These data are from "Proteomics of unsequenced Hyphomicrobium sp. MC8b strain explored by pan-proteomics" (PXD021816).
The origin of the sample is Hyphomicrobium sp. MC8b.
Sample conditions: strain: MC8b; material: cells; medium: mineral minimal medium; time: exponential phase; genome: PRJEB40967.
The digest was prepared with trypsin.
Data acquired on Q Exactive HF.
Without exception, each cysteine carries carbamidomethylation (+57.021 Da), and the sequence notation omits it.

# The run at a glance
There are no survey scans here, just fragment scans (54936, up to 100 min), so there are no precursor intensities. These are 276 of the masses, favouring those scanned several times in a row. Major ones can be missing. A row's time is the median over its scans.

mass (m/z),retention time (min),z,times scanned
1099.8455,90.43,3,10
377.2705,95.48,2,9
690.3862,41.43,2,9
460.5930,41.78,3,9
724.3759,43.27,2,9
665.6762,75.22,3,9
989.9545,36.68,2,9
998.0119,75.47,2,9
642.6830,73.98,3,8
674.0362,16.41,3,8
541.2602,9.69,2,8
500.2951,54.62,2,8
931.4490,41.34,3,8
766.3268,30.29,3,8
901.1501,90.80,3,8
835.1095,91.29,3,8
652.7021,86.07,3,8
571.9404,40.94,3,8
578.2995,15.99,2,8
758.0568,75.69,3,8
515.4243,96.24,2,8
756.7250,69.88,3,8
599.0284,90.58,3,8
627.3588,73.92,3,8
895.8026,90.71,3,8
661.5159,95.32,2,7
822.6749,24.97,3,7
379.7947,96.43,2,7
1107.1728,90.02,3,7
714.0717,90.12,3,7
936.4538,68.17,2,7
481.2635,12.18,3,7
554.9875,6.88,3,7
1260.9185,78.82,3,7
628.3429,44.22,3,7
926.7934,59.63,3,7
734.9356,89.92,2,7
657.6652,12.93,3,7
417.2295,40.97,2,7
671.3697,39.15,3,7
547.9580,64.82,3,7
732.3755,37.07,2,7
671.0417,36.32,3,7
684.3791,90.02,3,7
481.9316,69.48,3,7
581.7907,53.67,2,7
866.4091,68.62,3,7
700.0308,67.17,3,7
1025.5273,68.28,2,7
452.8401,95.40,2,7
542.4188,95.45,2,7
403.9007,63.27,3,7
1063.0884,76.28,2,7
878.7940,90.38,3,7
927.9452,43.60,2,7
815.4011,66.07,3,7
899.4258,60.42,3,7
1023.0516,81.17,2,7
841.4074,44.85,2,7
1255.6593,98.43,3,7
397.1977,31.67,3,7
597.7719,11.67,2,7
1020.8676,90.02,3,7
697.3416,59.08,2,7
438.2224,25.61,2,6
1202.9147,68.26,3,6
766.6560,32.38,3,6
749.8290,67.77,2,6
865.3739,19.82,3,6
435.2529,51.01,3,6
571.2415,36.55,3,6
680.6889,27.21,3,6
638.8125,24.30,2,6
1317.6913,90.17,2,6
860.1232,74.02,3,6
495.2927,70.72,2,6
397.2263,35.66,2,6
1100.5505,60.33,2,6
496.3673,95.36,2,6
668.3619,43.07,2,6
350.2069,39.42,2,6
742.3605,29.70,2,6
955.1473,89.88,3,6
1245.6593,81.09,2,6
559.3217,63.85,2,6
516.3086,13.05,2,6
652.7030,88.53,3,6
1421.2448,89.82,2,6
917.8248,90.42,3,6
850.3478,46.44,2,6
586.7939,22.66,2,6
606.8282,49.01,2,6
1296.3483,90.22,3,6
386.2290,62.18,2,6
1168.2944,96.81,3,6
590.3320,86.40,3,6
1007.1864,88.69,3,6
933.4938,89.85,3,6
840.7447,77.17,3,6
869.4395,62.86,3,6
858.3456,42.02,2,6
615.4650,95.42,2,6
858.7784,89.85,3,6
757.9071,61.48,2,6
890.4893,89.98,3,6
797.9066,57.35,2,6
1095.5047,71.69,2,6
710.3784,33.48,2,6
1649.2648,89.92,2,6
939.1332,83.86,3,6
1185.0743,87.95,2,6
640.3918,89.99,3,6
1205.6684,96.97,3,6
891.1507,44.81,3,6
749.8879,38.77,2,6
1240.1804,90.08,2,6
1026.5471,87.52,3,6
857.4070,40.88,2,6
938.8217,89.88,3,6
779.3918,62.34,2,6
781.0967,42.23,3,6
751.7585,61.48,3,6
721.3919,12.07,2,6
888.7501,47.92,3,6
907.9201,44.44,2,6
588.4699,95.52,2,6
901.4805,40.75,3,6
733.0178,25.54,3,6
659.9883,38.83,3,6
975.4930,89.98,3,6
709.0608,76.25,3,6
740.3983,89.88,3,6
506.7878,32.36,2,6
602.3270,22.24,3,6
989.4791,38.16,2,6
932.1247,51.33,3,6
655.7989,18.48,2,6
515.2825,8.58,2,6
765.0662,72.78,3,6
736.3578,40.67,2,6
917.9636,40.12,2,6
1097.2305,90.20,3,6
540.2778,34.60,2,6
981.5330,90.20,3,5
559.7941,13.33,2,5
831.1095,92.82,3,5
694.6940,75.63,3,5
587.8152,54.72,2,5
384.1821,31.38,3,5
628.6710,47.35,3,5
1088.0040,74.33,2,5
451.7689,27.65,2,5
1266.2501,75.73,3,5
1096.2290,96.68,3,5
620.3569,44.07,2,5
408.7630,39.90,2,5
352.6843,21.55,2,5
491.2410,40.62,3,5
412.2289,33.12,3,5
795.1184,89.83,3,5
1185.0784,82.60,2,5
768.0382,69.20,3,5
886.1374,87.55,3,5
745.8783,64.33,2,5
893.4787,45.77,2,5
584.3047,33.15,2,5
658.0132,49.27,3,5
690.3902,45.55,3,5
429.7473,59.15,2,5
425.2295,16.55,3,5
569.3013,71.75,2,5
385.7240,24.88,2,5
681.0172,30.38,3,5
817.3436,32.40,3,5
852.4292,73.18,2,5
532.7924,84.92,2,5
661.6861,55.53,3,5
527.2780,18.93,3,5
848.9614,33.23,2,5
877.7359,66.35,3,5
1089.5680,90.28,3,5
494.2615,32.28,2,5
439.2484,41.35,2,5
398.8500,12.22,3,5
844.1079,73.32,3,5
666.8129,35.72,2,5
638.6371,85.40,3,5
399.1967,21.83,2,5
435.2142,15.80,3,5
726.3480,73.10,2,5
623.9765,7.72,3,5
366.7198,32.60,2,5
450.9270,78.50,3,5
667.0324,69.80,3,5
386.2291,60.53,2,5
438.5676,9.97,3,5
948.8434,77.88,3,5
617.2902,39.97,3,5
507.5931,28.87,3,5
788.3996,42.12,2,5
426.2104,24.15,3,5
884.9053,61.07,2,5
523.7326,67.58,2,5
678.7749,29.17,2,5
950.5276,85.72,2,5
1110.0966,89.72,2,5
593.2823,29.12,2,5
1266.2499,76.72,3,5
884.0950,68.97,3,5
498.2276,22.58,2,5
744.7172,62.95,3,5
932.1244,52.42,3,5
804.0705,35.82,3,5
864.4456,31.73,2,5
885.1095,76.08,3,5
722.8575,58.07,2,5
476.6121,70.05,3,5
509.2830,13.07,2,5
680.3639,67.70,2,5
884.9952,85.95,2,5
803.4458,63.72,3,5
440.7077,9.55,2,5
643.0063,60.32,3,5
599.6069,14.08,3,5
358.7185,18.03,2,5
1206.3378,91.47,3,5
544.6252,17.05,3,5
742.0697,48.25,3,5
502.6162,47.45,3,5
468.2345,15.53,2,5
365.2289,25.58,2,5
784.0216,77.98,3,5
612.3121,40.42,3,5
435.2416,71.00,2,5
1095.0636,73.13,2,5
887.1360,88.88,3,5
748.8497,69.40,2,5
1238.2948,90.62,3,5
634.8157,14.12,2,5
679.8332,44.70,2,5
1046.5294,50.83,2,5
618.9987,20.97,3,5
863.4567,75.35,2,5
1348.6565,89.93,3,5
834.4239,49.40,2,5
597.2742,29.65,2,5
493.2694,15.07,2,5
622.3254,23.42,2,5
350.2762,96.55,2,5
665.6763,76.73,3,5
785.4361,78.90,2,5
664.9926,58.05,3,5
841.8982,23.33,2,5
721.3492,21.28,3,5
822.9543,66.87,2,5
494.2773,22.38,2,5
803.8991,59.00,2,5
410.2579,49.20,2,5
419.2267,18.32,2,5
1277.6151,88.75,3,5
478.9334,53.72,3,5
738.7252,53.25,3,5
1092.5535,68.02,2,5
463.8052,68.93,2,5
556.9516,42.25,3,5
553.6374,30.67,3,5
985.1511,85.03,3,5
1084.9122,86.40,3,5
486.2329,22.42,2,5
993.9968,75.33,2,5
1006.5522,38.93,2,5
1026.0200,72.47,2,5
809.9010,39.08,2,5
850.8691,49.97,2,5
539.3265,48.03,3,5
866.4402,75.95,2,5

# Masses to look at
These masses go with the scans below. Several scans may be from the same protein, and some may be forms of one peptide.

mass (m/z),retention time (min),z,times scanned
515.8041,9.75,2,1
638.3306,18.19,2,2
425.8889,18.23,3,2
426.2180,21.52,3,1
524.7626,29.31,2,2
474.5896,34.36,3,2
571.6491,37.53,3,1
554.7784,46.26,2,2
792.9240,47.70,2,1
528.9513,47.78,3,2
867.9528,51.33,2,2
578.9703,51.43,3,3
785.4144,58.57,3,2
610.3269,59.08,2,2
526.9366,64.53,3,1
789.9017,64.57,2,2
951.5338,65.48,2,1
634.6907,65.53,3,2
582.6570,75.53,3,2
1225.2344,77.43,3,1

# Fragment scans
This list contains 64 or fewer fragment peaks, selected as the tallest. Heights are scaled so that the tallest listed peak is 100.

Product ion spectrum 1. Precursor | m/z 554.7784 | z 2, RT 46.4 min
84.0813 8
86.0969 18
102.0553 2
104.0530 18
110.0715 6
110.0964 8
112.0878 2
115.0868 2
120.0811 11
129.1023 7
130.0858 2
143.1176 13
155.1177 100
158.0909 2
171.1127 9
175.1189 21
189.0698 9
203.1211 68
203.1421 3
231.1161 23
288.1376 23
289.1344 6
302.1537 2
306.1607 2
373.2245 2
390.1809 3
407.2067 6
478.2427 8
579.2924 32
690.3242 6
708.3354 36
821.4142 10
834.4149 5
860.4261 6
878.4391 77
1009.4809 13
Peptide: VMGLETATMR
Confidence: near certain
Assigned peaks:
84.0813 8 none
86.0969 18 Imm-L/I
102.0553 2 Imm-E
104.0530 18 Imm-M
110.0715 6 none
110.0964 8 none
112.0878 2 Imm-R-NH3
115.0868 2 none
120.0811 11 none
129.1023 7 none
130.0858 2 none
143.1176 13 int(GL-CO)
155.1177 100 none
158.0909 2 y1-NH3
171.1127 9 int(GL)
175.1189 21 y1
189.0698 9 int(MG)
203.1211 68 a2
203.1421 3 none
231.1161 23 b2
288.1376 23 b3
289.1344 6 y2-NH3
302.1537 2 int(MGL)
306.1607 2 y2
373.2245 2 none
390.1809 3 y3-NH3
407.2067 6 y3
478.2427 8 y4
579.2924 32 y5
690.3242 6 y6-H2O
708.3354 36 y6
821.4142 10 y7
834.4149 5 none
860.4261 6 y8-H2O
878.4391 77 y8
1009.4809 13 y9

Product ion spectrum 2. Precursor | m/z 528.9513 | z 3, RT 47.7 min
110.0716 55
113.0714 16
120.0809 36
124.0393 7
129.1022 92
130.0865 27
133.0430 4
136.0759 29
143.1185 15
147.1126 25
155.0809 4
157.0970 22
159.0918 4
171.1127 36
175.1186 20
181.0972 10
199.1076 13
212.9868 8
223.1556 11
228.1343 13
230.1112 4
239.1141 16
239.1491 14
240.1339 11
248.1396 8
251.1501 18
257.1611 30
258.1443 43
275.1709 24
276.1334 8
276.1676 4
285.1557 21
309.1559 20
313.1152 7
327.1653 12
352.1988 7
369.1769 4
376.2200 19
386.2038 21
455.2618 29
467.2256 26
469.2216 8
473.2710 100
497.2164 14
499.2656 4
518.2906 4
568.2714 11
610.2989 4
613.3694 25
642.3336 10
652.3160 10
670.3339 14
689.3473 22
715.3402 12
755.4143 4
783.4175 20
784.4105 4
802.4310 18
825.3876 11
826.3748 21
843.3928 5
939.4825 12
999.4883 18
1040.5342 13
Peptide: IGVQFTHITDPTQK
Confidence: near certain
Assigned peaks:
110.0716 55 Imm-H
113.0714 16 none
120.0809 36 Imm-F
124.0393 7 none
129.1022 92 y1-H2O
130.0865 27 y1-NH3
133.0430 4 none
136.0759 29 none
143.1185 15 a2
147.1126 25 y1
155.0809 4 none
157.0970 22 int(GV)
159.0918 4 none
171.1127 36 b2
175.1186 20 none
181.0972 10 int(PT-H2O)
199.1076 13 int(PT)
212.9868 8 none
223.1556 11 int(HI-CO)
228.1343 13 y4-H2O(2+)
230.1112 4 int(TQ)
239.1141 16 int(TH)
239.1491 14 none
240.1339 11 none
248.1396 8 int(QF-CO)
251.1501 18 int(HI)
257.1611 30 y2-H2O
258.1443 43 y2-NH3
275.1709 24 y2
276.1334 8 int(QF)
276.1676 4 none
285.1557 21 int(GVQ)
309.1559 20 int(PTQ-H2O)
313.1152 7 none
327.1653 12 int(PTQ)
352.1988 7 int(THI)
369.1769 4 none
376.2200 19 y3
386.2038 21 none
455.2618 29 y4-H2O
467.2256 26 int(HITD)
469.2216 8 none
473.2710 100 y4
497.2164 14 none
499.2656 4 int(FTHI)
518.2906 4 none
568.2714 11 none
610.2989 4 none
613.3694 25 none
642.3336 10 none
652.3160 10 none
670.3339 14 none
689.3473 22 y6
715.3402 12 none
755.4143 4 a7
783.4175 20 b7
784.4105 4 y7-H2O
802.4310 18 y7
825.3876 11 none
826.3748 21 none
843.3928 5 none
939.4825 12 y8
999.4883 18 none
1040.5342 13 y9

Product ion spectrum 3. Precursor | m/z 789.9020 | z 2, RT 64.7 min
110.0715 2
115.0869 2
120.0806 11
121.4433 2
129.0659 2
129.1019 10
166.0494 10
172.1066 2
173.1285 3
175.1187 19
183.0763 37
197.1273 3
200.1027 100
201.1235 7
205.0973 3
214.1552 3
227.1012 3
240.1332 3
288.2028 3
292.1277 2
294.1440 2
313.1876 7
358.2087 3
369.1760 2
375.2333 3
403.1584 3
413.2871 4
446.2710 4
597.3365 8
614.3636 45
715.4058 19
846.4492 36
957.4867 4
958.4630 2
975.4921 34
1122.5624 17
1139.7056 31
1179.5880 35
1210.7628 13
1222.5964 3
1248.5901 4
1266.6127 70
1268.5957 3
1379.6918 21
Peptide: AQIAGFEM[Oxidation]TPAASLR
Confidence: near certain
Assigned peaks:
110.0715 2 none
115.0869 2 none
120.0806 11 Imm-F
121.4433 2 none
129.0659 2 int(AG)
129.1019 10 none
166.0494 10 none
172.1066 2 a2
173.1285 3 int(SL-CO)
175.1187 19 y1
183.0763 37 b2-NH3
197.1273 3 none
200.1027 100 b2
201.1235 7 int(SL)
205.0973 3 int(GF)
214.1552 3 none
227.1012 3 none
240.1332 3 int(PAA)
288.2028 3 y2
292.1277 2 none
294.1440 2 none
313.1876 7 b3
358.2087 3 y7(2+)
369.1760 2 none
375.2333 3 y3
403.1584 3 none
413.2871 4 none
446.2710 4 y4
597.3365 8 y6-NH3
614.3636 45 y6
715.4058 19 y7
846.4492 36 none
957.4867 4 none
958.4630 2 none
975.4921 34 none
1122.5624 17 none
1139.7056 31 none
1179.5880 35 none
1210.7628 13 none
1222.5964 3 none
1248.5901 4 y12-H2O
1266.6127 70 y12
1268.5957 3 none
1379.6918 21 y13

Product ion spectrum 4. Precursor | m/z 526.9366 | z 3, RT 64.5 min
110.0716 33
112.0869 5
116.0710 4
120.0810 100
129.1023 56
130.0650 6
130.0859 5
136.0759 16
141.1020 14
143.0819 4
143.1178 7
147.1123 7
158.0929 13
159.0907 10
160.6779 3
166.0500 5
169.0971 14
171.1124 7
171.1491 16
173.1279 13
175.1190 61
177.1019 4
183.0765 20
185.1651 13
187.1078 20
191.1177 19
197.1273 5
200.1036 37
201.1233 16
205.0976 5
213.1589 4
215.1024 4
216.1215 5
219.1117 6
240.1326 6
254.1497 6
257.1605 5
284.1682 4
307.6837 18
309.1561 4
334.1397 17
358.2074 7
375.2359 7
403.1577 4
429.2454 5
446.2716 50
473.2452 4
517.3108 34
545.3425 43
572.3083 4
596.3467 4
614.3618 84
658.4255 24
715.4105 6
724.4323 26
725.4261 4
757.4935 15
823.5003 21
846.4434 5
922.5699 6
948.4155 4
The same neutral mass as scan 3, in a different charge state and at about the same time. Recurring here: that scan's b2, y1, y3, y4, y6, y7 and y7(2+).
Peptide: AQIAGFEM[Oxidation]TPAASLR
Confidence: near certain
Assigned peaks:
110.0716 33 none
112.0869 5 Imm-R-NH3
116.0710 4 none
120.0810 100 Imm-F
129.1023 56 none
130.0650 6 none
130.0859 5 none
136.0759 16 none
141.1020 14 int(PA-CO)
143.0819 4 int(AA)
143.1178 7 none
147.1123 7 none
158.0929 13 y1-NH3
159.0907 10 none
160.6779 3 none
166.0500 5 none
169.0971 14 int(PA)
171.1124 7 none
171.1491 16 none
173.1279 13 int(SL-CO)
175.1190 61 y1
177.1019 4 int(GF-CO)
183.0765 20 b2-NH3
185.1651 13 none
187.1078 20 none
191.1177 19 none
197.1273 5 none
200.1036 37 b2
201.1233 16 int(SL)
205.0976 5 int(GF)
213.1589 4 none
215.1024 4 none
216.1215 5 none
219.1117 6 none
240.1326 6 int(PAA)
254.1497 6 none
257.1605 5 none
284.1682 4 none
307.6837 18 y6(2+)
309.1561 4 none
334.1397 17 int(GFE)
358.2074 7 y7(2+)
375.2359 7 y3
403.1577 4 none
429.2454 5 y4-NH3
446.2716 50 y4
473.2452 4 none
517.3108 34 y5
545.3425 43 none
572.3083 4 none
596.3467 4 y6-H2O
614.3618 84 y6
658.4255 24 none
715.4105 6 y7
724.4323 26 none
725.4261 4 none
757.4935 15 none
823.5003 21 none
846.4434 5 none
922.5699 6 none
948.4155 4 b9-NH3
Probable co-eluting peptide: KAGIAPSVVVIVATVR, 3+, precursor 527.33. Ions: b3 (257.1605); y5 (545.3425); y6 (658.4255); b8 (724.4323); y7 (757.4935); b9 (823.5003); b10 (922.5699)

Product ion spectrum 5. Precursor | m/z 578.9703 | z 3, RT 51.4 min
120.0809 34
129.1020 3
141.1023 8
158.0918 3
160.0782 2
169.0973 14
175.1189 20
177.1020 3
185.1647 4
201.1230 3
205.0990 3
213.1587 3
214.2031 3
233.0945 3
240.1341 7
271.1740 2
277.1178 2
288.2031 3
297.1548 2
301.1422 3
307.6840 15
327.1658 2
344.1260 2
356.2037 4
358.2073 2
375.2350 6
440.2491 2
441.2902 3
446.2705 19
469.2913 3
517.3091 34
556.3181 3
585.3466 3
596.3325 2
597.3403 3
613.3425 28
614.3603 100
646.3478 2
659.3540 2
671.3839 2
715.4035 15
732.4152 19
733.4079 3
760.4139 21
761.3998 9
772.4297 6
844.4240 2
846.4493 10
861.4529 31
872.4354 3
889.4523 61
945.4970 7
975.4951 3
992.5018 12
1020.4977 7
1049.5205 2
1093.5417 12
Compared with scan 3, the neutral mass is about 156.10 Da heavier. The peaks in common include scan 3's y1, y2, y3, y4, y6, y7 and y7(2+). Moved by the same mass: scan 3's b2 to 356.2037 (b3 here), b3 to 469.2913 (b4 here).
Peptide: RAQIAGFEM[Oxidation]TPAASLR
Confidence: near certain
Assigned peaks:
120.0809 34 Imm-F
129.1020 3 none
141.1023 8 int(PA-CO)
158.0918 3 y1-NH3
160.0782 2 none
169.0973 14 int(PA)
175.1189 20 y1
177.1020 3 int(GF-CO)
185.1647 4 none
201.1230 3 int(SL)
205.0990 3 int(GF)
213.1587 3 none
214.2031 3 none
233.0945 3 none
240.1341 7 int(PAA)
271.1740 2 y2-NH3
277.1178 2 int(FE)
288.2031 3 y2
297.1548 2 none
301.1422 3 none
307.6840 15 y6(2+)
327.1658 2 int(PAAS)
344.1260 2 none
356.2037 4 b3
358.2073 2 y7(2+)
375.2350 6 y3
440.2491 2 int(PAASL)
441.2902 3 a4
446.2705 19 y4
469.2913 3 b4
517.3091 34 y5
556.3181 3 none
585.3466 3 none
596.3325 2 none
597.3403 3 b6
613.3425 28 none
614.3603 100 y6
646.3478 2 none
659.3540 2 none
671.3839 2 none
715.4035 15 y7
732.4152 19 none
733.4079 3 none
760.4139 21 none
761.3998 9 none
772.4297 6 none
844.4240 2 y8-H2O
846.4493 10 none
861.4529 31 none
872.4354 3 none
889.4523 61 none
945.4970 7 none
975.4951 3 none
992.5018 12 a9
1020.4977 7 b9
1049.5205 2 none
1093.5417 12 none

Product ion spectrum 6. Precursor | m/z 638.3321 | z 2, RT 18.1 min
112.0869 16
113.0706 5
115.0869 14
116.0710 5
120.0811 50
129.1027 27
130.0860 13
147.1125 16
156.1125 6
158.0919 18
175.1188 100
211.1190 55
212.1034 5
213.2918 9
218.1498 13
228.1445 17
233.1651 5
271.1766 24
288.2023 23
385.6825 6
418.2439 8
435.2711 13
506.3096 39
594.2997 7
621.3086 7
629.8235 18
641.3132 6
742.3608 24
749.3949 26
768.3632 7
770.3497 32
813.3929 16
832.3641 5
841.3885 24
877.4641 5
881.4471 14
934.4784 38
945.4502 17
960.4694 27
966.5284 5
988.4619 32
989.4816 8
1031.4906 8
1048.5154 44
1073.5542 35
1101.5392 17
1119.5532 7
Peptide: ARNGQNEAFLR
Confidence: near certain
Assigned peaks:
112.0869 16 Imm-R-NH3
113.0706 5 none
115.0869 14 none
116.0710 5 none
120.0811 50 Imm-F
129.1027 27 none
130.0860 13 none
147.1125 16 none
156.1125 6 none
158.0919 18 y1-NH3
175.1188 100 y1
211.1190 55 b2-NH3
212.1034 5 none
213.2918 9 none
218.1498 13 none
228.1445 17 b2
233.1651 5 none
271.1766 24 y2-NH3
288.2023 23 y2
385.6825 6 b7(2+)
418.2439 8 y3-NH3
435.2711 13 y3
506.3096 39 y4
594.2997 7 y10-NH3(2+)
621.3086 7 none
629.8235 18 precursor-NH3(2+)
641.3132 6 b6
742.3608 24 a7
749.3949 26 y6
768.3632 7 none
770.3497 32 b7
813.3929 16 a8
832.3641 5 none
841.3885 24 b8
877.4641 5 y7
881.4471 14 none
934.4784 38 y8
945.4502 17 none
960.4694 27 a9
966.5284 5 none
988.4619 32 b9
989.4816 8 none
1031.4906 8 y9-NH3
1048.5154 44 y9
1073.5542 35 a10
1101.5392 17 b10
1119.5532 7 none

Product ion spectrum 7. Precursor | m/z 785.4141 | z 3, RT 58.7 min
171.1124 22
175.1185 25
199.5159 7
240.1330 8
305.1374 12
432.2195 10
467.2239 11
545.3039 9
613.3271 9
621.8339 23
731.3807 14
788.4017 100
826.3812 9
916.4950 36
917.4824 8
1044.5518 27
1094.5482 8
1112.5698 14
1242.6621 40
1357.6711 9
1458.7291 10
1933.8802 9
Compared with scan 2, this peptide measures about 769.39 Da heavier. Shared peaks include scan 2's b2. Moved by the same mass: scan 2's y1 to 916.4950 (y7 here), y2 to 1044.5518 (y8 here), y4 to 1242.6621 (y10 here), y6 to 1458.7291 (y12 here).
Peptide: IGVQFTHITDPTQKGWIQER
Confidence: near certain
Assigned peaks:
171.1124 22 b2
175.1185 25 y1
199.5159 7 none
240.1330 8 none
305.1374 12 none
432.2195 10 y3
467.2239 11 int(HITD)
545.3039 9 b5
613.3271 9 none
621.8339 23 y10(2+)
731.3807 14 y5
788.4017 100 y6
826.3812 9 none
916.4950 36 y7
917.4824 8 none
1044.5518 27 y8
1094.5482 8 b10-H2O
1112.5698 14 b10
1242.6621 40 y10
1357.6711 9 y11
1458.7291 10 y12
1933.8802 9 none

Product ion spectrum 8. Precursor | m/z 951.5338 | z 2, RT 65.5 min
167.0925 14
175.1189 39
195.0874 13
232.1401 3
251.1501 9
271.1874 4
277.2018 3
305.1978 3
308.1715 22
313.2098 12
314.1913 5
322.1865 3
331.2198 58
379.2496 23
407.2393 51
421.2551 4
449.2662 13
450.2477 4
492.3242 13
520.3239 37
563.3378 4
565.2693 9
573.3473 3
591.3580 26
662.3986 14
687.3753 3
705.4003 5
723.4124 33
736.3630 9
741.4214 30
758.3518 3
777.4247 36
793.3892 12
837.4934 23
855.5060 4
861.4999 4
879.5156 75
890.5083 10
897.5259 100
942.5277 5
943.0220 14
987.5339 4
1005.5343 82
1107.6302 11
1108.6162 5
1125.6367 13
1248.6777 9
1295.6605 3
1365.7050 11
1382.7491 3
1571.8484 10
Peptide: VIGHLAADLDPLGLADRR
Confidence: toss-up
Alternative assignments: VIGHLAADLDPLGIADRR [toss-up]
Assigned peaks (best match):
167.0925 14 int(GH-CO)
175.1189 39 y1
195.0874 13 int(GH)
232.1401 3 none
251.1501 9 int(HL)
271.1874 4 none
277.2018 3 none
305.1978 3 none
308.1715 22 int(IGH)
313.2098 12 y2-H2O
314.1913 5 y2-NH3
322.1865 3 int(HLA)
331.2198 58 y2
379.2496 23 none
407.2393 51 b4
421.2551 4 int(IGHL)
449.2662 13 none
450.2477 4 none
492.3242 13 none
520.3239 37 b5
563.3378 4 none
565.2693 9 none
573.3473 3 b6-H2O
591.3580 26 b6
662.3986 14 b7
687.3753 3 none
705.4003 5 none
723.4124 33 none
736.3630 9 none
741.4214 30 none
758.3518 3 none
777.4247 36 b8
793.3892 12 none
837.4934 23 none
855.5060 4 none
861.4999 4 none
879.5156 75 y8-H2O
890.5083 10 b9
897.5259 100 y8
942.5277 5 precursor-H2O(2+)
943.0220 14 precursor-NH3(2+)
987.5339 4 b10-H2O
1005.5343 82 b10
1107.6302 11 y10-H2O
1108.6162 5 y10-NH3
1125.6367 13 y10
1248.6777 9 none
1295.6605 3 none
1365.7050 11 y13-NH3
1382.7491 3 y13
1571.8484 10 b16

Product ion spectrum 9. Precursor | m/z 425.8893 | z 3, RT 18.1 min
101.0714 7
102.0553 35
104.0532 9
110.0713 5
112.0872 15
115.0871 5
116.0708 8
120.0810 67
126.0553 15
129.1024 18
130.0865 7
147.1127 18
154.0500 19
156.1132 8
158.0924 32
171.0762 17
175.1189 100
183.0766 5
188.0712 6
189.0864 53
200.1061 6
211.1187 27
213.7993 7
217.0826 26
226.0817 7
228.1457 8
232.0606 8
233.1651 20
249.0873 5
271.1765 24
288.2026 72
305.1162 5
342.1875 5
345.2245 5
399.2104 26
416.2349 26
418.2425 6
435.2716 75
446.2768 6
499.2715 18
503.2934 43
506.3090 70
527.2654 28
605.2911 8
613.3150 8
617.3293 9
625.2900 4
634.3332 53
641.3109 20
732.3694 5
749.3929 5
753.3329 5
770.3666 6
Same neutral mass as scan 6, in a different charge state and at about the same time. The peaks in common include that scan's b2, b6, y1, y2, y3, y4 and y6.
Peptide: ARNGQNEAFLR
Confidence: near certain
Assigned peaks:
101.0714 7 Imm-Q
102.0553 35 Imm-E
104.0532 9 none
110.0713 5 none
112.0872 15 Imm-R-NH3
115.0871 5 none
116.0708 8 none
120.0810 67 Imm-F
126.0553 15 none
129.1024 18 none
130.0865 7 none
147.1127 18 none
154.0500 19 none
156.1132 8 none
158.0924 32 y1-NH3
171.0762 17 none
175.1189 100 y1
183.0766 5 none
188.0712 6 none
189.0864 53 none
200.1061 6 b4(2+)
211.1187 27 b2-NH3
213.7993 7 none
217.0826 26 none
226.0817 7 none
228.1457 8 b2
232.0606 8 none
233.1651 20 none
249.0873 5 none
271.1765 24 y2-NH3
288.2026 72 y2
305.1162 5 none
342.1875 5 b3
345.2245 5 none
399.2104 26 b4
416.2349 26 none
418.2425 6 y3-NH3
435.2716 75 y3
446.2768 6 none
499.2715 18 a5
503.2934 43 none
506.3090 70 y4
527.2654 28 b5
605.2911 8 none
613.3150 8 a6
617.3293 9 none
625.2900 4 none
634.3332 53 none
641.3109 20 b6
732.3694 5 y6-NH3
749.3929 5 y6
753.3329 5 b7-NH3
770.3666 6 none

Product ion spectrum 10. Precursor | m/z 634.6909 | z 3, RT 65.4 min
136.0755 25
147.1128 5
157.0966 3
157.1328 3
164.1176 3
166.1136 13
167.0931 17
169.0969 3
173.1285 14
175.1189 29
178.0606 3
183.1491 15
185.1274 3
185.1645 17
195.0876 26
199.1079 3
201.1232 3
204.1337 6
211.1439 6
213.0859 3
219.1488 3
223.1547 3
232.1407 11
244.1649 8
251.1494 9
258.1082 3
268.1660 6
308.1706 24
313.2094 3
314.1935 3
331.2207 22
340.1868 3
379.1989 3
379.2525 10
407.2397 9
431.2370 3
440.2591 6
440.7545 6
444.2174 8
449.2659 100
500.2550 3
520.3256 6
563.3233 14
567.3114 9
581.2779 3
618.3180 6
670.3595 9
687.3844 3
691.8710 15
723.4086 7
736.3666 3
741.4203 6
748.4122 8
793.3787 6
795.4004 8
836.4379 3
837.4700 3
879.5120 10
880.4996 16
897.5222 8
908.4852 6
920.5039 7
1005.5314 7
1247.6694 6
Peptide: VIGHLAADLDPLGLADRR
Confidence: toss-up
Alternative assignments: VIGHLAADLDPLGIADRR [toss-up]
Assigned peaks (best match):
136.0755 25 none
147.1128 5 none
157.0966 3 none
157.1328 3 int(LA-CO)
164.1176 3 none
166.1136 13 y2(2+)
167.0931 17 int(GH-CO)
169.0969 3 none
173.1285 14 none
175.1189 29 y1
178.0606 3 none
183.1491 15 int(PL-CO)
185.1274 3 int(LA)
185.1645 17 a2
195.0876 26 int(GH)
199.1079 3 none
201.1232 3 none
204.1337 6 none
211.1439 6 int(PL)
213.0859 3 int(DP)
219.1488 3 none
223.1547 3 int(HL-CO)
232.1407 11 none
244.1649 8 none
251.1494 9 int(HL)
258.1082 3 int(AAD)
268.1660 6 int(PLG)
308.1706 24 int(IGH)
313.2094 3 y2-H2O
314.1935 3 y2-NH3
331.2207 22 y2
340.1868 3 none
379.1989 3 none
379.2525 10 none
407.2397 9 b4
431.2370 3 none
440.2591 6 y8-H2O(2+)
440.7545 6 y8-NH3(2+)
444.2174 8 none
449.2659 100 y8(2+)
500.2550 3 y4-NH3
520.3256 6 b5
563.3233 14 y10(2+)
567.3114 9 int(PLGLAD)
581.2779 3 none
618.3180 6 none
670.3595 9 y6-NH3
687.3844 3 y6
691.8710 15 y13(2+)
723.4086 7 none
736.3666 3 none
741.4203 6 none
748.4122 8 y14(2+)
793.3787 6 none
795.4004 8 none
836.4379 3 y16-H2O(2+)
837.4700 3 none
879.5120 10 y8-H2O
880.4996 16 y8-NH3
897.5222 8 y8
908.4852 6 none
920.5039 7 none
1005.5314 7 b10
1247.6694 6 none

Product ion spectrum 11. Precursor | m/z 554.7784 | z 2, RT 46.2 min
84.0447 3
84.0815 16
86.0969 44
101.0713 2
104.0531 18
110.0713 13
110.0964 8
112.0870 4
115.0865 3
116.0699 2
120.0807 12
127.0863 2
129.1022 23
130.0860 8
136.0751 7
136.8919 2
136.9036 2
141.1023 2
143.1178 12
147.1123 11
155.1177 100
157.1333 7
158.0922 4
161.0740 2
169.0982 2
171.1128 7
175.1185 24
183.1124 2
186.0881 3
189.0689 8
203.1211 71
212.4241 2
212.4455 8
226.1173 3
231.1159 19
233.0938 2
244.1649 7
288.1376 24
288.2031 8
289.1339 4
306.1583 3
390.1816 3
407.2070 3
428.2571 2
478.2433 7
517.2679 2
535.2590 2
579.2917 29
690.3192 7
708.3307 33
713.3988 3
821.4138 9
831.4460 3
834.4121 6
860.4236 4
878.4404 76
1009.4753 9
Same precursor as scan 1 and at about the same time. Recurring here: scan 1's y2, y3, y4, y5, y6, y7, y8 and y9.
Peptide: VMGLETATMR
Confidence: near certain
Assigned peaks:
84.0447 3 Imm-E-H2O
84.0815 16 none
86.0969 44 Imm-L/I
101.0713 2 none
104.0531 18 Imm-M
110.0713 13 none
110.0964 8 none
112.0870 4 Imm-R-NH3
115.0865 3 none
116.0699 2 none
120.0807 12 none
127.0863 2 none
129.1022 23 none
130.0860 8 none
136.0751 7 none
136.8919 2 none
136.9036 2 none
141.1023 2 none
143.1178 12 int(GL-CO)
147.1123 11 none
155.1177 100 none
157.1333 7 none
158.0922 4 y1-NH3
161.0740 2 int(MG-CO)
169.0982 2 none
171.1128 7 int(GL)
175.1185 24 y1
183.1124 2 none
186.0881 3 none
189.0689 8 int(MG)
203.1211 71 a2
212.4241 2 none
212.4455 8 none
226.1173 3 none
231.1159 19 b2
233.0938 2 int(TM)
244.1649 7 none
288.1376 24 b3
288.2031 8 none
289.1339 4 y2-NH3
306.1583 3 y2
390.1816 3 y3-NH3
407.2070 3 y3
428.2571 2 none
478.2433 7 y4
517.2679 2 none
535.2590 2 none
579.2917 29 y5
690.3192 7 y6-H2O
708.3307 33 y6
713.3988 3 none
821.4138 9 y7
831.4460 3 none
834.4121 6 none
860.4236 4 y8-H2O
878.4404 76 y8
1009.4753 9 y9

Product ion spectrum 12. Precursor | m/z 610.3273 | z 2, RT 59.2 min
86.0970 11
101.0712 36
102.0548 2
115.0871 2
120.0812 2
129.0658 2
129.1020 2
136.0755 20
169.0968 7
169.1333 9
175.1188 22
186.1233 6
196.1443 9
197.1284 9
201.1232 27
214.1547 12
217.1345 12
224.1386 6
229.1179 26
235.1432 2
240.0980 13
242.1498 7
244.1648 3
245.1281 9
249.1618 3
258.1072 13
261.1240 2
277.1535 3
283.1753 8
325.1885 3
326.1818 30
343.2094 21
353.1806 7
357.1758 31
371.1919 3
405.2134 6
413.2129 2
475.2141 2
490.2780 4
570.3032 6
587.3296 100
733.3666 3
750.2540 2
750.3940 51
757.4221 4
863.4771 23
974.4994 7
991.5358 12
Peptide: VEQLYPFPAR
Confidence: near certain
Assigned peaks:
86.0970 11 Imm-L/I
101.0712 36 Imm-Q
102.0548 2 Imm-E
115.0871 2 none
120.0812 2 Imm-F
129.0658 2 none
129.1020 2 none
136.0755 20 Imm-Y
169.0968 7 int(PA)
169.1333 9 none
175.1188 22 y1
186.1233 6 none
196.1443 9 none
197.1284 9 none
201.1232 27 a2
214.1547 12 int(QL-CO)
217.1345 12 int(PF-CO)
224.1386 6 none
229.1179 26 b2
235.1432 2 none
240.0980 13 int(EQ-H2O)
242.1498 7 int(QL)
244.1648 3 none
245.1281 9 int(PF)
249.1618 3 int(LY-CO)
258.1072 13 int(EQ)
261.1240 2 int(YP)
277.1535 3 int(LY)
283.1753 8 none
325.1885 3 none
326.1818 30 y3-NH3
343.2094 21 y3
353.1806 7 int(EQL-H2O)
357.1758 31 b3
371.1919 3 int(EQL)
405.2134 6 int(QLY)
413.2129 2 none
475.2141 2 none
490.2780 4 y4
570.3032 6 y5-NH3
587.3296 100 y5
733.3666 3 y6-NH3
750.2540 2 none
750.3940 51 y6
757.4221 4 none
863.4771 23 y7
974.4994 7 b8
991.5358 12 y8

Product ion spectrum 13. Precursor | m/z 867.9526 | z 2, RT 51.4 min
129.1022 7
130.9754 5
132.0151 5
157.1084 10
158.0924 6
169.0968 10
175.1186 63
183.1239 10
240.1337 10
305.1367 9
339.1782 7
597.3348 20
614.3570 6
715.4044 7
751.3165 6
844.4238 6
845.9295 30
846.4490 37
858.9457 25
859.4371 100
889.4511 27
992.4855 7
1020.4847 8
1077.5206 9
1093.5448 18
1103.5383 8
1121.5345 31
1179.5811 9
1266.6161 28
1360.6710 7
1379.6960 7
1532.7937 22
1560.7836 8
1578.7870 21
Same neutral mass as scan 5, at another charge and at about the same time. Shared peaks include that scan's b6, b9, y1, y6 and y7.
Peptide: RAQIAGFEM[Oxidation]TPAASLR
Confidence: near certain
Assigned peaks:
129.1022 7 none
130.9754 5 none
132.0151 5 none
157.1084 10 y1-H2O
158.0924 6 y1-NH3
169.0968 10 int(PA)
175.1186 63 y1
183.1239 10 none
240.1337 10 int(PAA)
305.1367 9 none
339.1782 7 b3-NH3
597.3348 20 b6
614.3570 6 y6
715.4044 7 y7
751.3165 6 none
844.4238 6 y8-H2O
845.9295 30 none
846.4490 37 none
858.9457 25 precursor-H2O(2+)
859.4371 100 precursor-NH3(2+)
889.4511 27 none
992.4855 7 none
1020.4847 8 b9
1077.5206 9 none
1093.5448 18 a10
1103.5383 8 b10-H2O
1121.5345 31 b10
1179.5811 9 none
1266.6161 28 y12
1360.6710 7 b13
1379.6960 7 y13
1532.7937 22 none
1560.7836 8 b15
1578.7870 21 y15

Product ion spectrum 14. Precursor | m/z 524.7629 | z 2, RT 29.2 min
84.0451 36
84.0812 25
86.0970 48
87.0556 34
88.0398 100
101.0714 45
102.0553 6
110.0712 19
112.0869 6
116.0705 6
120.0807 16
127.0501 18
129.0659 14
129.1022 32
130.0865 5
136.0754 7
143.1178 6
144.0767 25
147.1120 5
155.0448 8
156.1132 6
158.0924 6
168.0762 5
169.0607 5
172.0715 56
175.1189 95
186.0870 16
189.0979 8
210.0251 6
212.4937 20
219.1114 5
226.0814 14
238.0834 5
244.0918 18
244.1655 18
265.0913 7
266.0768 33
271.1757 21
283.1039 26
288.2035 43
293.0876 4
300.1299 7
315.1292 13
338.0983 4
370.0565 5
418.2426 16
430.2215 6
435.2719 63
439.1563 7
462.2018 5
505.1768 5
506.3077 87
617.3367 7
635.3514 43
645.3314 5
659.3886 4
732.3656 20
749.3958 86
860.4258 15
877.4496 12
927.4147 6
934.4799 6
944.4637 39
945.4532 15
Against scan 9, this peptide measures about 227.13 Da lighter. The peaks in common include that scan's y1, y2, y3, y4 and y6. Shifted by that mass: that scan's b4 to 172.0715 (b2 here), b5 to 300.1299 (b3 here).
Peptide: NGQNEAFLR
Confidence: near certain
Assigned peaks:
84.0451 36 Imm-E-H2O
84.0812 25 none
86.0970 48 Imm-L/I
87.0556 34 a1
88.0398 100 none
101.0714 45 Imm-Q
102.0553 6 Imm-E
110.0712 19 none
112.0869 6 Imm-R-NH3
116.0705 6 none
120.0807 16 Imm-F
127.0501 18 none
129.0659 14 none
129.1022 32 none
130.0865 5 none
136.0754 7 none
143.1178 6 none
144.0767 25 a2
147.1120 5 none
155.0448 8 b2-NH3
156.1132 6 none
158.0924 6 y1-NH3
168.0762 5 none
169.0607 5 none
172.0715 56 b2
175.1189 95 y1
186.0870 16 int(GQ)
189.0979 8 none
210.0251 6 none
212.4937 20 none
219.1114 5 int(AF)
226.0814 14 int(NE-H2O)
238.0834 5 none
244.0918 18 int(NE)
244.1655 18 none
265.0913 7 none
266.0768 33 none
271.1757 21 y2-NH3
283.1039 26 b3-NH3
288.2035 43 y2
293.0876 4 none
300.1299 7 b3
315.1292 13 int(NEA)
338.0983 4 none
370.0565 5 none
418.2426 16 y3-NH3
430.2215 6 y7-H2O(2+)
435.2719 63 y3
439.1563 7 none
462.2018 5 int(NEAF)
505.1768 5 none
506.3077 87 y4
617.3367 7 y5-H2O
635.3514 43 y5
645.3314 5 none
659.3886 4 none
732.3656 20 y6-NH3
749.3958 86 y6
860.4258 15 y7-NH3
877.4496 12 y7
927.4147 6 none
934.4799 6 y8
944.4637 39 none
945.4532 15 none

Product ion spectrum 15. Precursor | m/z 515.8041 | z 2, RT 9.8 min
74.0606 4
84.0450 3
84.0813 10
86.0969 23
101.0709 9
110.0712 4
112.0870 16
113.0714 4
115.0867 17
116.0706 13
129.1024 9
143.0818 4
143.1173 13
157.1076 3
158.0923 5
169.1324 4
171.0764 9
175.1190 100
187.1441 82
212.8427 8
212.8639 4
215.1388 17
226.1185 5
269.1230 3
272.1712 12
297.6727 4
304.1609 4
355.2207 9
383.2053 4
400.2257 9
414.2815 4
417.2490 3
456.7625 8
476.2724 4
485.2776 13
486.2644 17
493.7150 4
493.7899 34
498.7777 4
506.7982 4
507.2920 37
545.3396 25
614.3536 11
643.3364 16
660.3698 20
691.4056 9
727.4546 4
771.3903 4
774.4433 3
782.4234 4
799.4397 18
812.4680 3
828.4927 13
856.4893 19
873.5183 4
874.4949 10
Peptide: TIRDKIER
Confidence: near certain
Assigned peaks:
74.0606 4 a1
84.0450 3 Imm-E-H2O
84.0813 10 Imm-K-NH3
86.0969 23 Imm-L/I
101.0709 9 none
110.0712 4 none
112.0870 16 Imm-R-NH3
113.0714 4 none
115.0867 17 none
116.0706 13 none
129.1024 9 none
143.0818 4 none
143.1173 13 none
157.1076 3 y1-H2O
158.0923 5 y1-NH3
169.1324 4 none
171.0764 9 none
175.1190 100 y1
187.1441 82 a2
212.8427 8 none
212.8639 4 none
215.1388 17 b2
226.1185 5 none
269.1230 3 none
272.1712 12 none
297.6727 4 none
304.1609 4 y2
355.2207 9 b6-H2O(2+)
383.2053 4 none
400.2257 9 y3-NH3
414.2815 4 none
417.2490 3 y3
456.7625 8 y7-NH3(2+)
476.2724 4 none
485.2776 13 none
486.2644 17 b4
493.7150 4 none
493.7899 34 none
498.7777 4 none
506.7982 4 precursor-H2O(2+)
507.2920 37 precursor-NH3(2+)
545.3396 25 y4
614.3536 11 b5
643.3364 16 y5-NH3
660.3698 20 y5
691.4056 9 none
727.4546 4 b6
771.3903 4 none
774.4433 3 none
782.4234 4 none
799.4397 18 y6-NH3
812.4680 3 none
828.4927 13 a7
856.4893 19 b7
873.5183 4 none
874.4949 10 none

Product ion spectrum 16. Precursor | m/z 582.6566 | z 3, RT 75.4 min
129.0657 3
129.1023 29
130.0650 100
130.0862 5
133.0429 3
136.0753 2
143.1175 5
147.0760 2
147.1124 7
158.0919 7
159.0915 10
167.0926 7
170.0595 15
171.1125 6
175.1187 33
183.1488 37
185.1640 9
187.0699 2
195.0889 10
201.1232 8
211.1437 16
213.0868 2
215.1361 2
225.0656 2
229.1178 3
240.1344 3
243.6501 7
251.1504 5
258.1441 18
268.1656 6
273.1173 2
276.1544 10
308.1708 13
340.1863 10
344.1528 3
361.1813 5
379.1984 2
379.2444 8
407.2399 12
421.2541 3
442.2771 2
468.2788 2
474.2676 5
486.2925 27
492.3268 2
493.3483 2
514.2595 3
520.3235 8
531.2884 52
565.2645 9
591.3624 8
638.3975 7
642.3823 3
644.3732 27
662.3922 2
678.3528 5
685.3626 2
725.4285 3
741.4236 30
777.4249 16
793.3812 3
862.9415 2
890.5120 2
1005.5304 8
Peptide: VIGHLAADLDPLGLADR
Confidence: toss-up
Alternative assignments: VIGHLAADLDPLGIADR [toss-up]
Assigned peaks (best match):
129.0657 3 none
129.1023 29 none
130.0650 100 none
130.0862 5 none
133.0429 3 none
136.0753 2 none
143.1175 5 none
147.0760 2 none
147.1124 7 none
158.0919 7 y1-NH3
159.0915 10 none
167.0926 7 none
170.0595 15 none
171.1125 6 none
175.1187 33 y1
183.1488 37 none
185.1640 9 a2
187.0699 2 none
195.0889 10 none
201.1232 8 none
211.1437 16 none
213.0868 2 none
215.1361 2 none
225.0656 2 none
229.1178 3 none
240.1344 3 none
243.6501 7 none
251.1504 5 none
258.1441 18 none
268.1656 6 int(PLG)
273.1173 2 y2-NH3
276.1544 10 none
308.1708 13 int(IGH)
340.1863 10 none
344.1528 3 y3-NH3
361.1813 5 y3
379.1984 2 none
379.2444 8 a4
407.2399 12 b4
421.2541 3 int(IGHL)
442.2771 2 none
468.2788 2 none
474.2676 5 y4
486.2925 27 none
492.3268 2 a5
493.3483 2 none
514.2595 3 y5-NH3
520.3235 8 b5
531.2884 52 y5
565.2645 9 none
591.3624 8 b6
638.3975 7 none
642.3823 3 none
644.3732 27 y6
662.3922 2 b7
678.3528 5 none
685.3626 2 none
725.4285 3 none
741.4236 30 y7
777.4249 16 b8
793.3812 3 none
862.9415 2 none
890.5120 2 b9
1005.5304 8 b10

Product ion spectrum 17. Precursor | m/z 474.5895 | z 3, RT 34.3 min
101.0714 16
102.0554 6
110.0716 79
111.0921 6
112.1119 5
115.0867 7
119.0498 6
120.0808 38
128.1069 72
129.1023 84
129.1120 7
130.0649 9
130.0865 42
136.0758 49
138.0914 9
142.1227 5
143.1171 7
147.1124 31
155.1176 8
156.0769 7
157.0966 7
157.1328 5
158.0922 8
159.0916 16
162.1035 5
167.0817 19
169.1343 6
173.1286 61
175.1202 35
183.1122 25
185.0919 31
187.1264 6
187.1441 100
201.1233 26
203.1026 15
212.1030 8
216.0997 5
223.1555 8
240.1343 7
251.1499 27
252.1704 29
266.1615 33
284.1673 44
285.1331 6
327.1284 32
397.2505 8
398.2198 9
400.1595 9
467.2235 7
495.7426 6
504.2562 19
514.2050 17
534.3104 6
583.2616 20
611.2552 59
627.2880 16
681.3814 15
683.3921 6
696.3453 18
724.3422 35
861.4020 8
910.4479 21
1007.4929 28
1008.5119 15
Peptide: LTSIPNDFHIHK
Confidence: very likely
Assigned peaks:
101.0714 16 none
102.0554 6 none
110.0716 79 Imm-H
111.0921 6 none
112.1119 5 none
115.0867 7 none
119.0498 6 none
120.0808 38 Imm-F
128.1069 72 none
129.1023 84 y1-H2O
129.1120 7 none
130.0649 9 none
130.0865 42 y1-NH3
136.0758 49 none
138.0914 9 none
142.1227 5 none
143.1171 7 none
147.1124 31 y1
155.1176 8 none
156.0769 7 none
157.0966 7 none
157.1328 5 none
158.0922 8 none
159.0916 16 none
162.1035 5 none
167.0817 19 none
169.1343 6 none
173.1286 61 none
175.1202 35 none
183.1122 25 none
185.0919 31 none
187.1264 6 none
187.1441 100 a2
201.1233 26 none
203.1026 15 none
212.1030 8 none
216.0997 5 none
223.1555 8 none
240.1343 7 none
251.1499 27 none
252.1704 29 none
266.1615 33 y2-H2O
284.1673 44 y2
285.1331 6 none
327.1284 32 int(PND)
397.2505 8 y3
398.2198 9 none
400.1595 9 int(DFH)
467.2235 7 none
495.7426 6 y8-NH3(2+)
504.2562 19 y8(2+)
514.2050 17 int(NDFH)
534.3104 6 y4
583.2616 20 none
611.2552 59 int(PNDFH)
627.2880 16 none
681.3814 15 y5
683.3921 6 none
696.3453 18 none
724.3422 35 b7-NH3
861.4020 8 none
910.4479 21 y7
1007.4929 28 y8
1008.5119 15 none

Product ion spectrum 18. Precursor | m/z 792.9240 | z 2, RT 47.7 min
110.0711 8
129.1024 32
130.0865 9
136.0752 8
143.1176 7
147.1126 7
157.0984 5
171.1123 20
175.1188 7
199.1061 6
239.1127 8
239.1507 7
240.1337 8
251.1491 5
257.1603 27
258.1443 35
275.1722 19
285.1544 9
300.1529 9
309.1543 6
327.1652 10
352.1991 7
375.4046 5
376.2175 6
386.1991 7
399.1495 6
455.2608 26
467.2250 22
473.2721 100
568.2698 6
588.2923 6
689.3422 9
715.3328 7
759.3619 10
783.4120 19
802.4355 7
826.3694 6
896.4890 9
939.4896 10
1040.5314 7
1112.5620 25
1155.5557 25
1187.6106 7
Same neutral mass as scan 2, in a different charge state and at about the same time. Shared peaks include scan 2's y1, y2, y3, y4, y6, y7, y8 and y9.
Peptide: IGVQFTHITDPTQK
Confidence: near certain
Assigned peaks:
110.0711 8 Imm-H
129.1024 32 y1-H2O
130.0865 9 y1-NH3
136.0752 8 none
143.1176 7 a2
147.1126 7 y1
157.0984 5 int(GV)
171.1123 20 b2
175.1188 7 none
199.1061 6 int(PT)
239.1127 8 int(TH)
239.1507 7 none
240.1337 8 none
251.1491 5 int(HI)
257.1603 27 y2-H2O
258.1443 35 y2-NH3
275.1722 19 y2
285.1544 9 int(GVQ)
300.1529 9 none
309.1543 6 int(PTQ-H2O)
327.1652 10 int(PTQ)
352.1991 7 int(THI)
375.4046 5 none
376.2175 6 y3
386.1991 7 none
399.1495 6 none
455.2608 26 y4-H2O
467.2250 22 int(HITD)
473.2721 100 y4
568.2698 6 none
588.2923 6 y5
689.3422 9 y6
715.3328 7 none
759.3619 10 none
783.4120 19 b7
802.4355 7 y7
826.3694 6 none
896.4890 9 b8
939.4896 10 y8
1040.5314 7 y9
1112.5620 25 b10
1155.5557 25 none
1187.6106 7 y10

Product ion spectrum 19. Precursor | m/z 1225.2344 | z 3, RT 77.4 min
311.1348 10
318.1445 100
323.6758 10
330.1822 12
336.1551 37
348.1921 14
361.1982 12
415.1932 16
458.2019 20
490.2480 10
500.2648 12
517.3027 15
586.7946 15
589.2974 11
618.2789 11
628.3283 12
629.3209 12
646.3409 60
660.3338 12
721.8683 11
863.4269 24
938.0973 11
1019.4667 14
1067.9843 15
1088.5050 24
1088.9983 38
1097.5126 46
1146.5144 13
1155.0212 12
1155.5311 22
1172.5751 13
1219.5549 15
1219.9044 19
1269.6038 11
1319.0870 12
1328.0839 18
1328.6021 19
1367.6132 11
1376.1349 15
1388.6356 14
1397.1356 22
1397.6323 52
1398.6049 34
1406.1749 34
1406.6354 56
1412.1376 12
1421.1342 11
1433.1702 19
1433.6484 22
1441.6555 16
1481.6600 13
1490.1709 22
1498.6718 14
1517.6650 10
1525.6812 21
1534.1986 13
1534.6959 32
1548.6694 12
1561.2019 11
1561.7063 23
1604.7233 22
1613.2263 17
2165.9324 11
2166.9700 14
Peptide: TSFLSAANAPYIEDMQAEYERNPGAVSDEWRR
Confidence: very likely
Assigned peaks:
311.1348 10 none
318.1445 100 b3-H2O
323.6758 10 y4(2+)
330.1822 12 int(SFL-H2O)
336.1551 37 b3
348.1921 14 int(SFL)
361.1982 12 none
415.1932 16 none
458.2019 20 none
490.2480 10 none
500.2648 12 y3-NH3
517.3027 15 y3
586.7946 15 y10(2+)
589.2974 11 b6-H2O
618.2789 11 int(PYIED)
628.3283 12 y4-H2O
629.3209 12 y4-NH3
646.3409 60 y4
660.3338 12 b7-H2O
721.8683 11 y12(2+)
863.4269 24 b9
938.0973 11 none
1019.4667 14 none
1067.9843 15 none
1088.5050 24 y18-H2O(2+)
1088.9983 38 y18-NH3(2+)
1097.5126 46 y18(2+)
1146.5144 13 y19-NH3(2+)
1155.0212 12 y19(2+)
1155.5311 22 y10-NH3
1172.5751 13 y10
1219.5549 15 y20(2+)
1219.9044 19 none
1269.6038 11 y11-NH3
1319.0870 12 none
1328.0839 18 none
1328.6021 19 b24(2+)
1367.6132 11 none
1376.1349 15 none
1388.6356 14 none
1397.1356 22 y23-H2O(2+)
1397.6323 52 y23-NH3(2+)
1398.6049 34 none
1406.1749 34 none
1406.6354 56 none
1412.1376 12 none
1421.1342 11 none
1433.1702 19 y24-NH3(2+)
1433.6484 22 none
1441.6555 16 y24(2+)
1481.6600 13 none
1490.1709 22 y25-NH3(2+)
1498.6718 14 y25(2+)
1517.6650 10 none
1525.6812 21 y26-NH3(2+)
1534.1986 13 y26(2+)
1534.6959 32 y26(2+)+i
1548.6694 12 none
1561.2019 11 y27-NH3(2+)
1561.7063 23 y27-NH3(2+)+i
1604.7233 22 y28-NH3(2+)
1613.2263 17 y28(2+)
2165.9324 11 none
2166.9700 14 none

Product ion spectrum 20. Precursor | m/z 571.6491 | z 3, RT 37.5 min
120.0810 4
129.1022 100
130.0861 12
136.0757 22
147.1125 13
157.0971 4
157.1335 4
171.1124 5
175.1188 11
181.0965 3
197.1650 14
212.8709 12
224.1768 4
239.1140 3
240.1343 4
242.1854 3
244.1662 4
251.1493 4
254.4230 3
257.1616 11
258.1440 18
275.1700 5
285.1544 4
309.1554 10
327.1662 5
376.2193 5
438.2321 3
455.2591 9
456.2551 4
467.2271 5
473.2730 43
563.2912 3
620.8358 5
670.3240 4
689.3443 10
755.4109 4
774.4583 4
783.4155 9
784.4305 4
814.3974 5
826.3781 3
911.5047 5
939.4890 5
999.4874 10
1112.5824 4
Against scan 18, the neutral mass is about 128.09 Da heavier. Shared peaks include that scan's y1, y2, y3, y4, y6 and y8. Moved by the same mass: scan 18's b7 to 911.5047 (b8 here).
Peptide: KIGVQFTHITDPTQK
Confidence: near certain
Assigned peaks:
120.0810 4 Imm-F
129.1022 100 y1-H2O
130.0861 12 y1-NH3
136.0757 22 none
147.1125 13 y1
157.0971 4 none
157.1335 4 none
171.1124 5 none
175.1188 11 none
181.0965 3 none
197.1650 14 none
212.8709 12 none
224.1768 4 b2-H2O
239.1140 3 none
240.1343 4 none
242.1854 3 b2
244.1662 4 none
251.1493 4 none
254.4230 3 none
257.1616 11 y2-H2O
258.1440 18 y2-NH3
275.1700 5 y2
285.1544 4 int(GVQ)
309.1554 10 int(PTQ-H2O)
327.1662 5 int(PTQ)
376.2193 5 y3
438.2321 3 none
455.2591 9 y4-H2O
456.2551 4 b8(2+)
467.2271 5 int(HITD)
473.2730 43 y4
563.2912 3 none
620.8358 5 b11(2+)
670.3240 4 none
689.3443 10 y6
755.4109 4 none
774.4583 4 b7
783.4155 9 none
784.4305 4 none
814.3974 5 none
826.3781 3 none
911.5047 5 b8
939.4890 5 y8
999.4874 10 none
1112.5824 4 none

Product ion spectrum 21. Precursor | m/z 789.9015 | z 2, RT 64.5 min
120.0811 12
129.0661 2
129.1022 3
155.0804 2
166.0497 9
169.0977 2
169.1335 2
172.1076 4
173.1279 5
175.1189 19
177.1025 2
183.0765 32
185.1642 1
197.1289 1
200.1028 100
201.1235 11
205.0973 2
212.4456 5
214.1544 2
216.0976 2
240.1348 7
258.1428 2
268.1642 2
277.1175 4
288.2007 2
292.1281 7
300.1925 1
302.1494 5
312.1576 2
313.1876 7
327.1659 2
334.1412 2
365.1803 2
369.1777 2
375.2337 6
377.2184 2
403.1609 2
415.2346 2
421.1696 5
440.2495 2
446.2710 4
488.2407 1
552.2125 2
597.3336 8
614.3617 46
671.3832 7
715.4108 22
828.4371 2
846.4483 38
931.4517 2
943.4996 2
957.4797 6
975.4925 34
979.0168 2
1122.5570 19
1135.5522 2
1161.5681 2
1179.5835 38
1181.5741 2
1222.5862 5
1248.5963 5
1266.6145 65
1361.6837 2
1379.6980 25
The same neutral mass as scan 4, at another charge and at about the same time. The peaks in common include scan 4's b2, y1, y3, y4, y6 and y7.
Peptide: AQIAGFEM[Oxidation]TPAASLR
Confidence: near certain
Assigned peaks:
120.0811 12 Imm-F
129.0661 2 int(AG)
129.1022 3 none
155.0804 2 none
166.0497 9 none
169.0977 2 int(PA)
169.1335 2 none
172.1076 4 a2
173.1279 5 int(SL-CO)
175.1189 19 y1
177.1025 2 int(GF-CO)
183.0765 32 b2-NH3
185.1642 1 none
197.1289 1 none
200.1028 100 b2
201.1235 11 int(SL)
205.0973 2 int(GF)
212.4456 5 none
214.1544 2 none
216.0976 2 none
240.1348 7 int(PAA)
258.1428 2 none
268.1642 2 none
277.1175 4 int(FE)
288.2007 2 y2
292.1281 7 none
300.1925 1 none
302.1494 5 none
312.1576 2 none
313.1876 7 b3
327.1659 2 int(PAAS)
334.1412 2 int(GFE)
365.1803 2 none
369.1777 2 none
375.2337 6 y3
377.2184 2 none
403.1609 2 none
415.2346 2 none
421.1696 5 none
440.2495 2 int(PAASL)
446.2710 4 y4
488.2407 1 none
552.2125 2 none
597.3336 8 y6-NH3
614.3617 46 y6
671.3832 7 none
715.4108 22 y7
828.4371 2 none
846.4483 38 none
931.4517 2 none
943.4996 2 none
957.4797 6 none
975.4925 34 none
979.0168 2 none
1122.5570 19 none
1135.5522 2 none
1161.5681 2 none
1179.5835 38 none
1181.5741 2 none
1222.5862 5 none
1248.5963 5 y12-H2O
1266.6145 65 y12
1361.6837 2 y13-H2O
1379.6980 25 y13

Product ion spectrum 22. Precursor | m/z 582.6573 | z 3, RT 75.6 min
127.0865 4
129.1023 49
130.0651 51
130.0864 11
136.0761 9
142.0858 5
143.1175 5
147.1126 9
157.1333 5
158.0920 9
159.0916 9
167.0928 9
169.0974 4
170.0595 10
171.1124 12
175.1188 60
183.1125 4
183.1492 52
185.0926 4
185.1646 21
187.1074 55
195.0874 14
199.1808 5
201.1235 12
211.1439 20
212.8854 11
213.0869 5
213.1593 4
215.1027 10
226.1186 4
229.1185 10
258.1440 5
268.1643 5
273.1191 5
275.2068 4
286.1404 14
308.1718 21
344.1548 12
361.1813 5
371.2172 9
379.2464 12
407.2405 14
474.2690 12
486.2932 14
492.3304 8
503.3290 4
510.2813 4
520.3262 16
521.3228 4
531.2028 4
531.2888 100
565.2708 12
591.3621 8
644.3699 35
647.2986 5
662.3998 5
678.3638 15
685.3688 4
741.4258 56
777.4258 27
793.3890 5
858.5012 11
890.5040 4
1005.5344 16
Peptide: VIGHLAADLDPLGLADR
Confidence: toss-up
Alternative assignments: VIGHLAADLDPLGIADR [toss-up]
Assigned peaks (best match):
127.0865 4 none
129.1023 49 none
130.0651 51 none
130.0864 11 none
136.0761 9 none
142.0858 5 none
143.1175 5 int(IG-CO)
147.1126 9 none
157.1333 5 none
158.0920 9 y1-NH3
159.0916 9 none
167.0928 9 int(GH-CO)
169.0974 4 none
170.0595 10 none
171.1124 12 int(IG)
175.1188 60 y1
183.1125 4 none
183.1492 52 int(PL-CO)
185.0926 4 int(DP-CO)
185.1646 21 a2
187.1074 55 none
195.0874 14 int(GH)
199.1808 5 none
201.1235 12 int(DL-CO)
211.1439 20 int(PL)
212.8854 11 none
213.0869 5 int(DP)
213.1593 4 b2
215.1027 10 none
226.1186 4 none
229.1185 10 int(DL)
258.1440 5 none
268.1643 5 int(PLG)
273.1191 5 y2-NH3
275.2068 4 none
286.1404 14 none
308.1718 21 int(IGH)
344.1548 12 y3-NH3
361.1813 5 y3
371.2172 9 y7(2+)
379.2464 12 a4
407.2405 14 b4
474.2690 12 y4
486.2932 14 none
492.3304 8 a5
503.3290 4 none
510.2813 4 none
520.3262 16 b5
521.3228 4 none
531.2028 4 none
531.2888 100 y5
565.2708 12 none
591.3621 8 b6
644.3699 35 y6
647.2986 5 none
662.3998 5 b7
678.3638 15 none
685.3688 4 none
741.4258 56 y7
777.4258 27 b8
793.3890 5 none
858.5012 11 none
890.5040 4 b9
1005.5344 16 b10

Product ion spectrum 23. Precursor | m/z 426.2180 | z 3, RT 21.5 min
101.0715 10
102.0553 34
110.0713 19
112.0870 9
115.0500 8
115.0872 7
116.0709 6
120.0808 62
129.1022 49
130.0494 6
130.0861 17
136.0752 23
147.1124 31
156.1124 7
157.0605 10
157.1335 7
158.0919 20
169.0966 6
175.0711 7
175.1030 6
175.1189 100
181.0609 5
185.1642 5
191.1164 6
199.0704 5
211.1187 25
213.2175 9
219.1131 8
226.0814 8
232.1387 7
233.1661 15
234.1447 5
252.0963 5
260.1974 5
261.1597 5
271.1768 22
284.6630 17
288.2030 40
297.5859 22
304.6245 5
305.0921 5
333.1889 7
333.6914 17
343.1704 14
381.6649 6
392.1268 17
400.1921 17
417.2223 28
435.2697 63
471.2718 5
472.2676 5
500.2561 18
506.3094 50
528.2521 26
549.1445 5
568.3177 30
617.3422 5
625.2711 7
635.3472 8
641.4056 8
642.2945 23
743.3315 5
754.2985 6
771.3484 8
Compared with scan 6, this peptide measures about 0.98 Da heavier. The peaks in common include scan 6's y1, y2, y3 and y4. Shifted by that mass: scan 6's b6 to 642.2945, b7 to 771.3484.
Peptide: ARN[Deamidated]GQNEAFLR
Confidence: near certain
Assigned peaks:
101.0715 10 Imm-Q
102.0553 34 Imm-E
110.0713 19 none
112.0870 9 Imm-R-NH3
115.0500 8 none
115.0872 7 none
116.0709 6 none
120.0808 62 Imm-F
129.1022 49 none
130.0494 6 none
130.0861 17 none
136.0752 23 none
147.1124 31 none
156.1124 7 none
157.0605 10 none
157.1335 7 none
158.0919 20 y1-NH3
169.0966 6 none
175.0711 7 none
175.1030 6 none
175.1189 100 y1
181.0609 5 none
185.1642 5 none
191.1164 6 int(AF-CO)
199.0704 5 none
211.1187 25 b2-NH3
213.2175 9 none
219.1131 8 int(AF)
226.0814 8 none
232.1387 7 none
233.1661 15 int(FL-CO)
234.1447 5 none
252.0963 5 none
260.1974 5 none
261.1597 5 int(FL)
271.1768 22 y2-NH3
284.6630 17 none
288.2030 40 y2
297.5859 22 none
304.6245 5 none
305.0921 5 none
333.1889 7 none
333.6914 17 none
343.1704 14 b3
381.6649 6 none
392.1268 17 none
400.1921 17 b4
417.2223 28 none
435.2697 63 y3
471.2718 5 none
472.2676 5 none
500.2561 18 a5
506.3094 50 y4
528.2521 26 b5
549.1445 5 none
568.3177 30 none
617.3422 5 y5-H2O
625.2711 7 b6-NH3
635.3472 8 y5
641.4056 8 none
642.2945 23 b6
743.3315 5 none
754.2985 6 b7-NH3
771.3484 8 b7

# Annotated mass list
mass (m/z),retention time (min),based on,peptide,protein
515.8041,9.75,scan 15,TIRDKIER,2-oxoglutarate dehydrogenase E1 component (A0A1I7NSH7)
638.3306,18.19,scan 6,ARNGQNEAFLR,2-oxoglutarate dehydrogenase E1 component (A0A1I7NSH7)
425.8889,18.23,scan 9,ARNGQNEAFLR,2-oxoglutarate dehydrogenase E1 component (A0A1I7NSH7)
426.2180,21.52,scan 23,ARN[Deamidated]GQNEAFLR,2-oxoglutarate dehydrogenase E1 component (A0A1I7NSH7)
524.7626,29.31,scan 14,NGQNEAFLR,2-oxoglutarate dehydrogenase E1 component (A0A1I7NSH7)
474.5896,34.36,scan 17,LTSIPNDFHIHK,a variant or close relative of 2-oxoglutarate dehydrogenase E1 component (A0A1I7NSH7)
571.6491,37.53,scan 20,KIGVQFTHITDPTQK,2-oxoglutarate dehydrogenase E1 component (A0A1I7NSH7)
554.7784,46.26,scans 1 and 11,VMGLETATMR,2-oxoglutarate dehydrogenase E1 component (A0A1I7NSH7)
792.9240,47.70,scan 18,IGVQFTHITDPTQK,2-oxoglutarate dehydrogenase E1 component (A0A1I7NSH7)
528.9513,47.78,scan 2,IGVQFTHITDPTQK,2-oxoglutarate dehydrogenase E1 component (A0A1I7NSH7)
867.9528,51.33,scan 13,RAQIAGFEM[Oxidation]TPAASLR,a variant or close relative of 2-oxoglutarate dehydrogenase E1 component (A0A1I7NSH7)
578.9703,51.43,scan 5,RAQIAGFEM[Oxidation]TPAASLR,a variant or close relative of 2-oxoglutarate dehydrogenase E1 component (A0A1I7NSH7)
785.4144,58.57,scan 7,IGVQFTHITDPTQKGWIQER,2-oxoglutarate dehydrogenase E1 component (A0A1I7NSH7)
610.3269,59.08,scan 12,VEQLYPFPAR,a variant or close relative of 2-oxoglutarate dehydrogenase E1 component (A0A1I7NSH7)
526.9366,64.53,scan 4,AQIAGFEM[Oxidation]TPAASLR,a variant or close relative of 2-oxoglutarate dehydrogenase E1 component (A0A1I7NSH7)
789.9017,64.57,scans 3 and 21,AQIAGFEM[Oxidation]TPAASLR,a variant or close relative of 2-oxoglutarate dehydrogenase E1 component (A0A1I7NSH7)
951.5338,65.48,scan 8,VIGHLAADLDPLGLADRR (I or L uncertain),2-oxoglutarate dehydrogenase E1 component (A0A1I7NSH7)
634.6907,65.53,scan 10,VIGHLAADLDPLGLADRR (I or L uncertain),2-oxoglutarate dehydrogenase E1 component (A0A1I7NSH7)
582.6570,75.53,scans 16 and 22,VIGHLAADLDPLGLADR (I or L uncertain),2-oxoglutarate dehydrogenase E1 component (A0A1I7NSH7)
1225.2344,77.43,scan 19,TSFLSAANAPYIEDMQAEYERNPGAVSDEWRR,2-oxoglutarate dehydrogenase E1 component (A0A1I7NSH7)

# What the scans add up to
- Scans 1, 2, 3, 4, 5, 6, 7, 8, 9, 10, 11, 12, 13, 14, 15, 16, 17, 18, 19, 20, 21, 22 and 23: 14 peptides of 2-oxoglutarate dehydrogenase E1 component (SAMN04488557_3219, A0A1I7NSH7, Hyphomicrobium facile) or of its close relatives.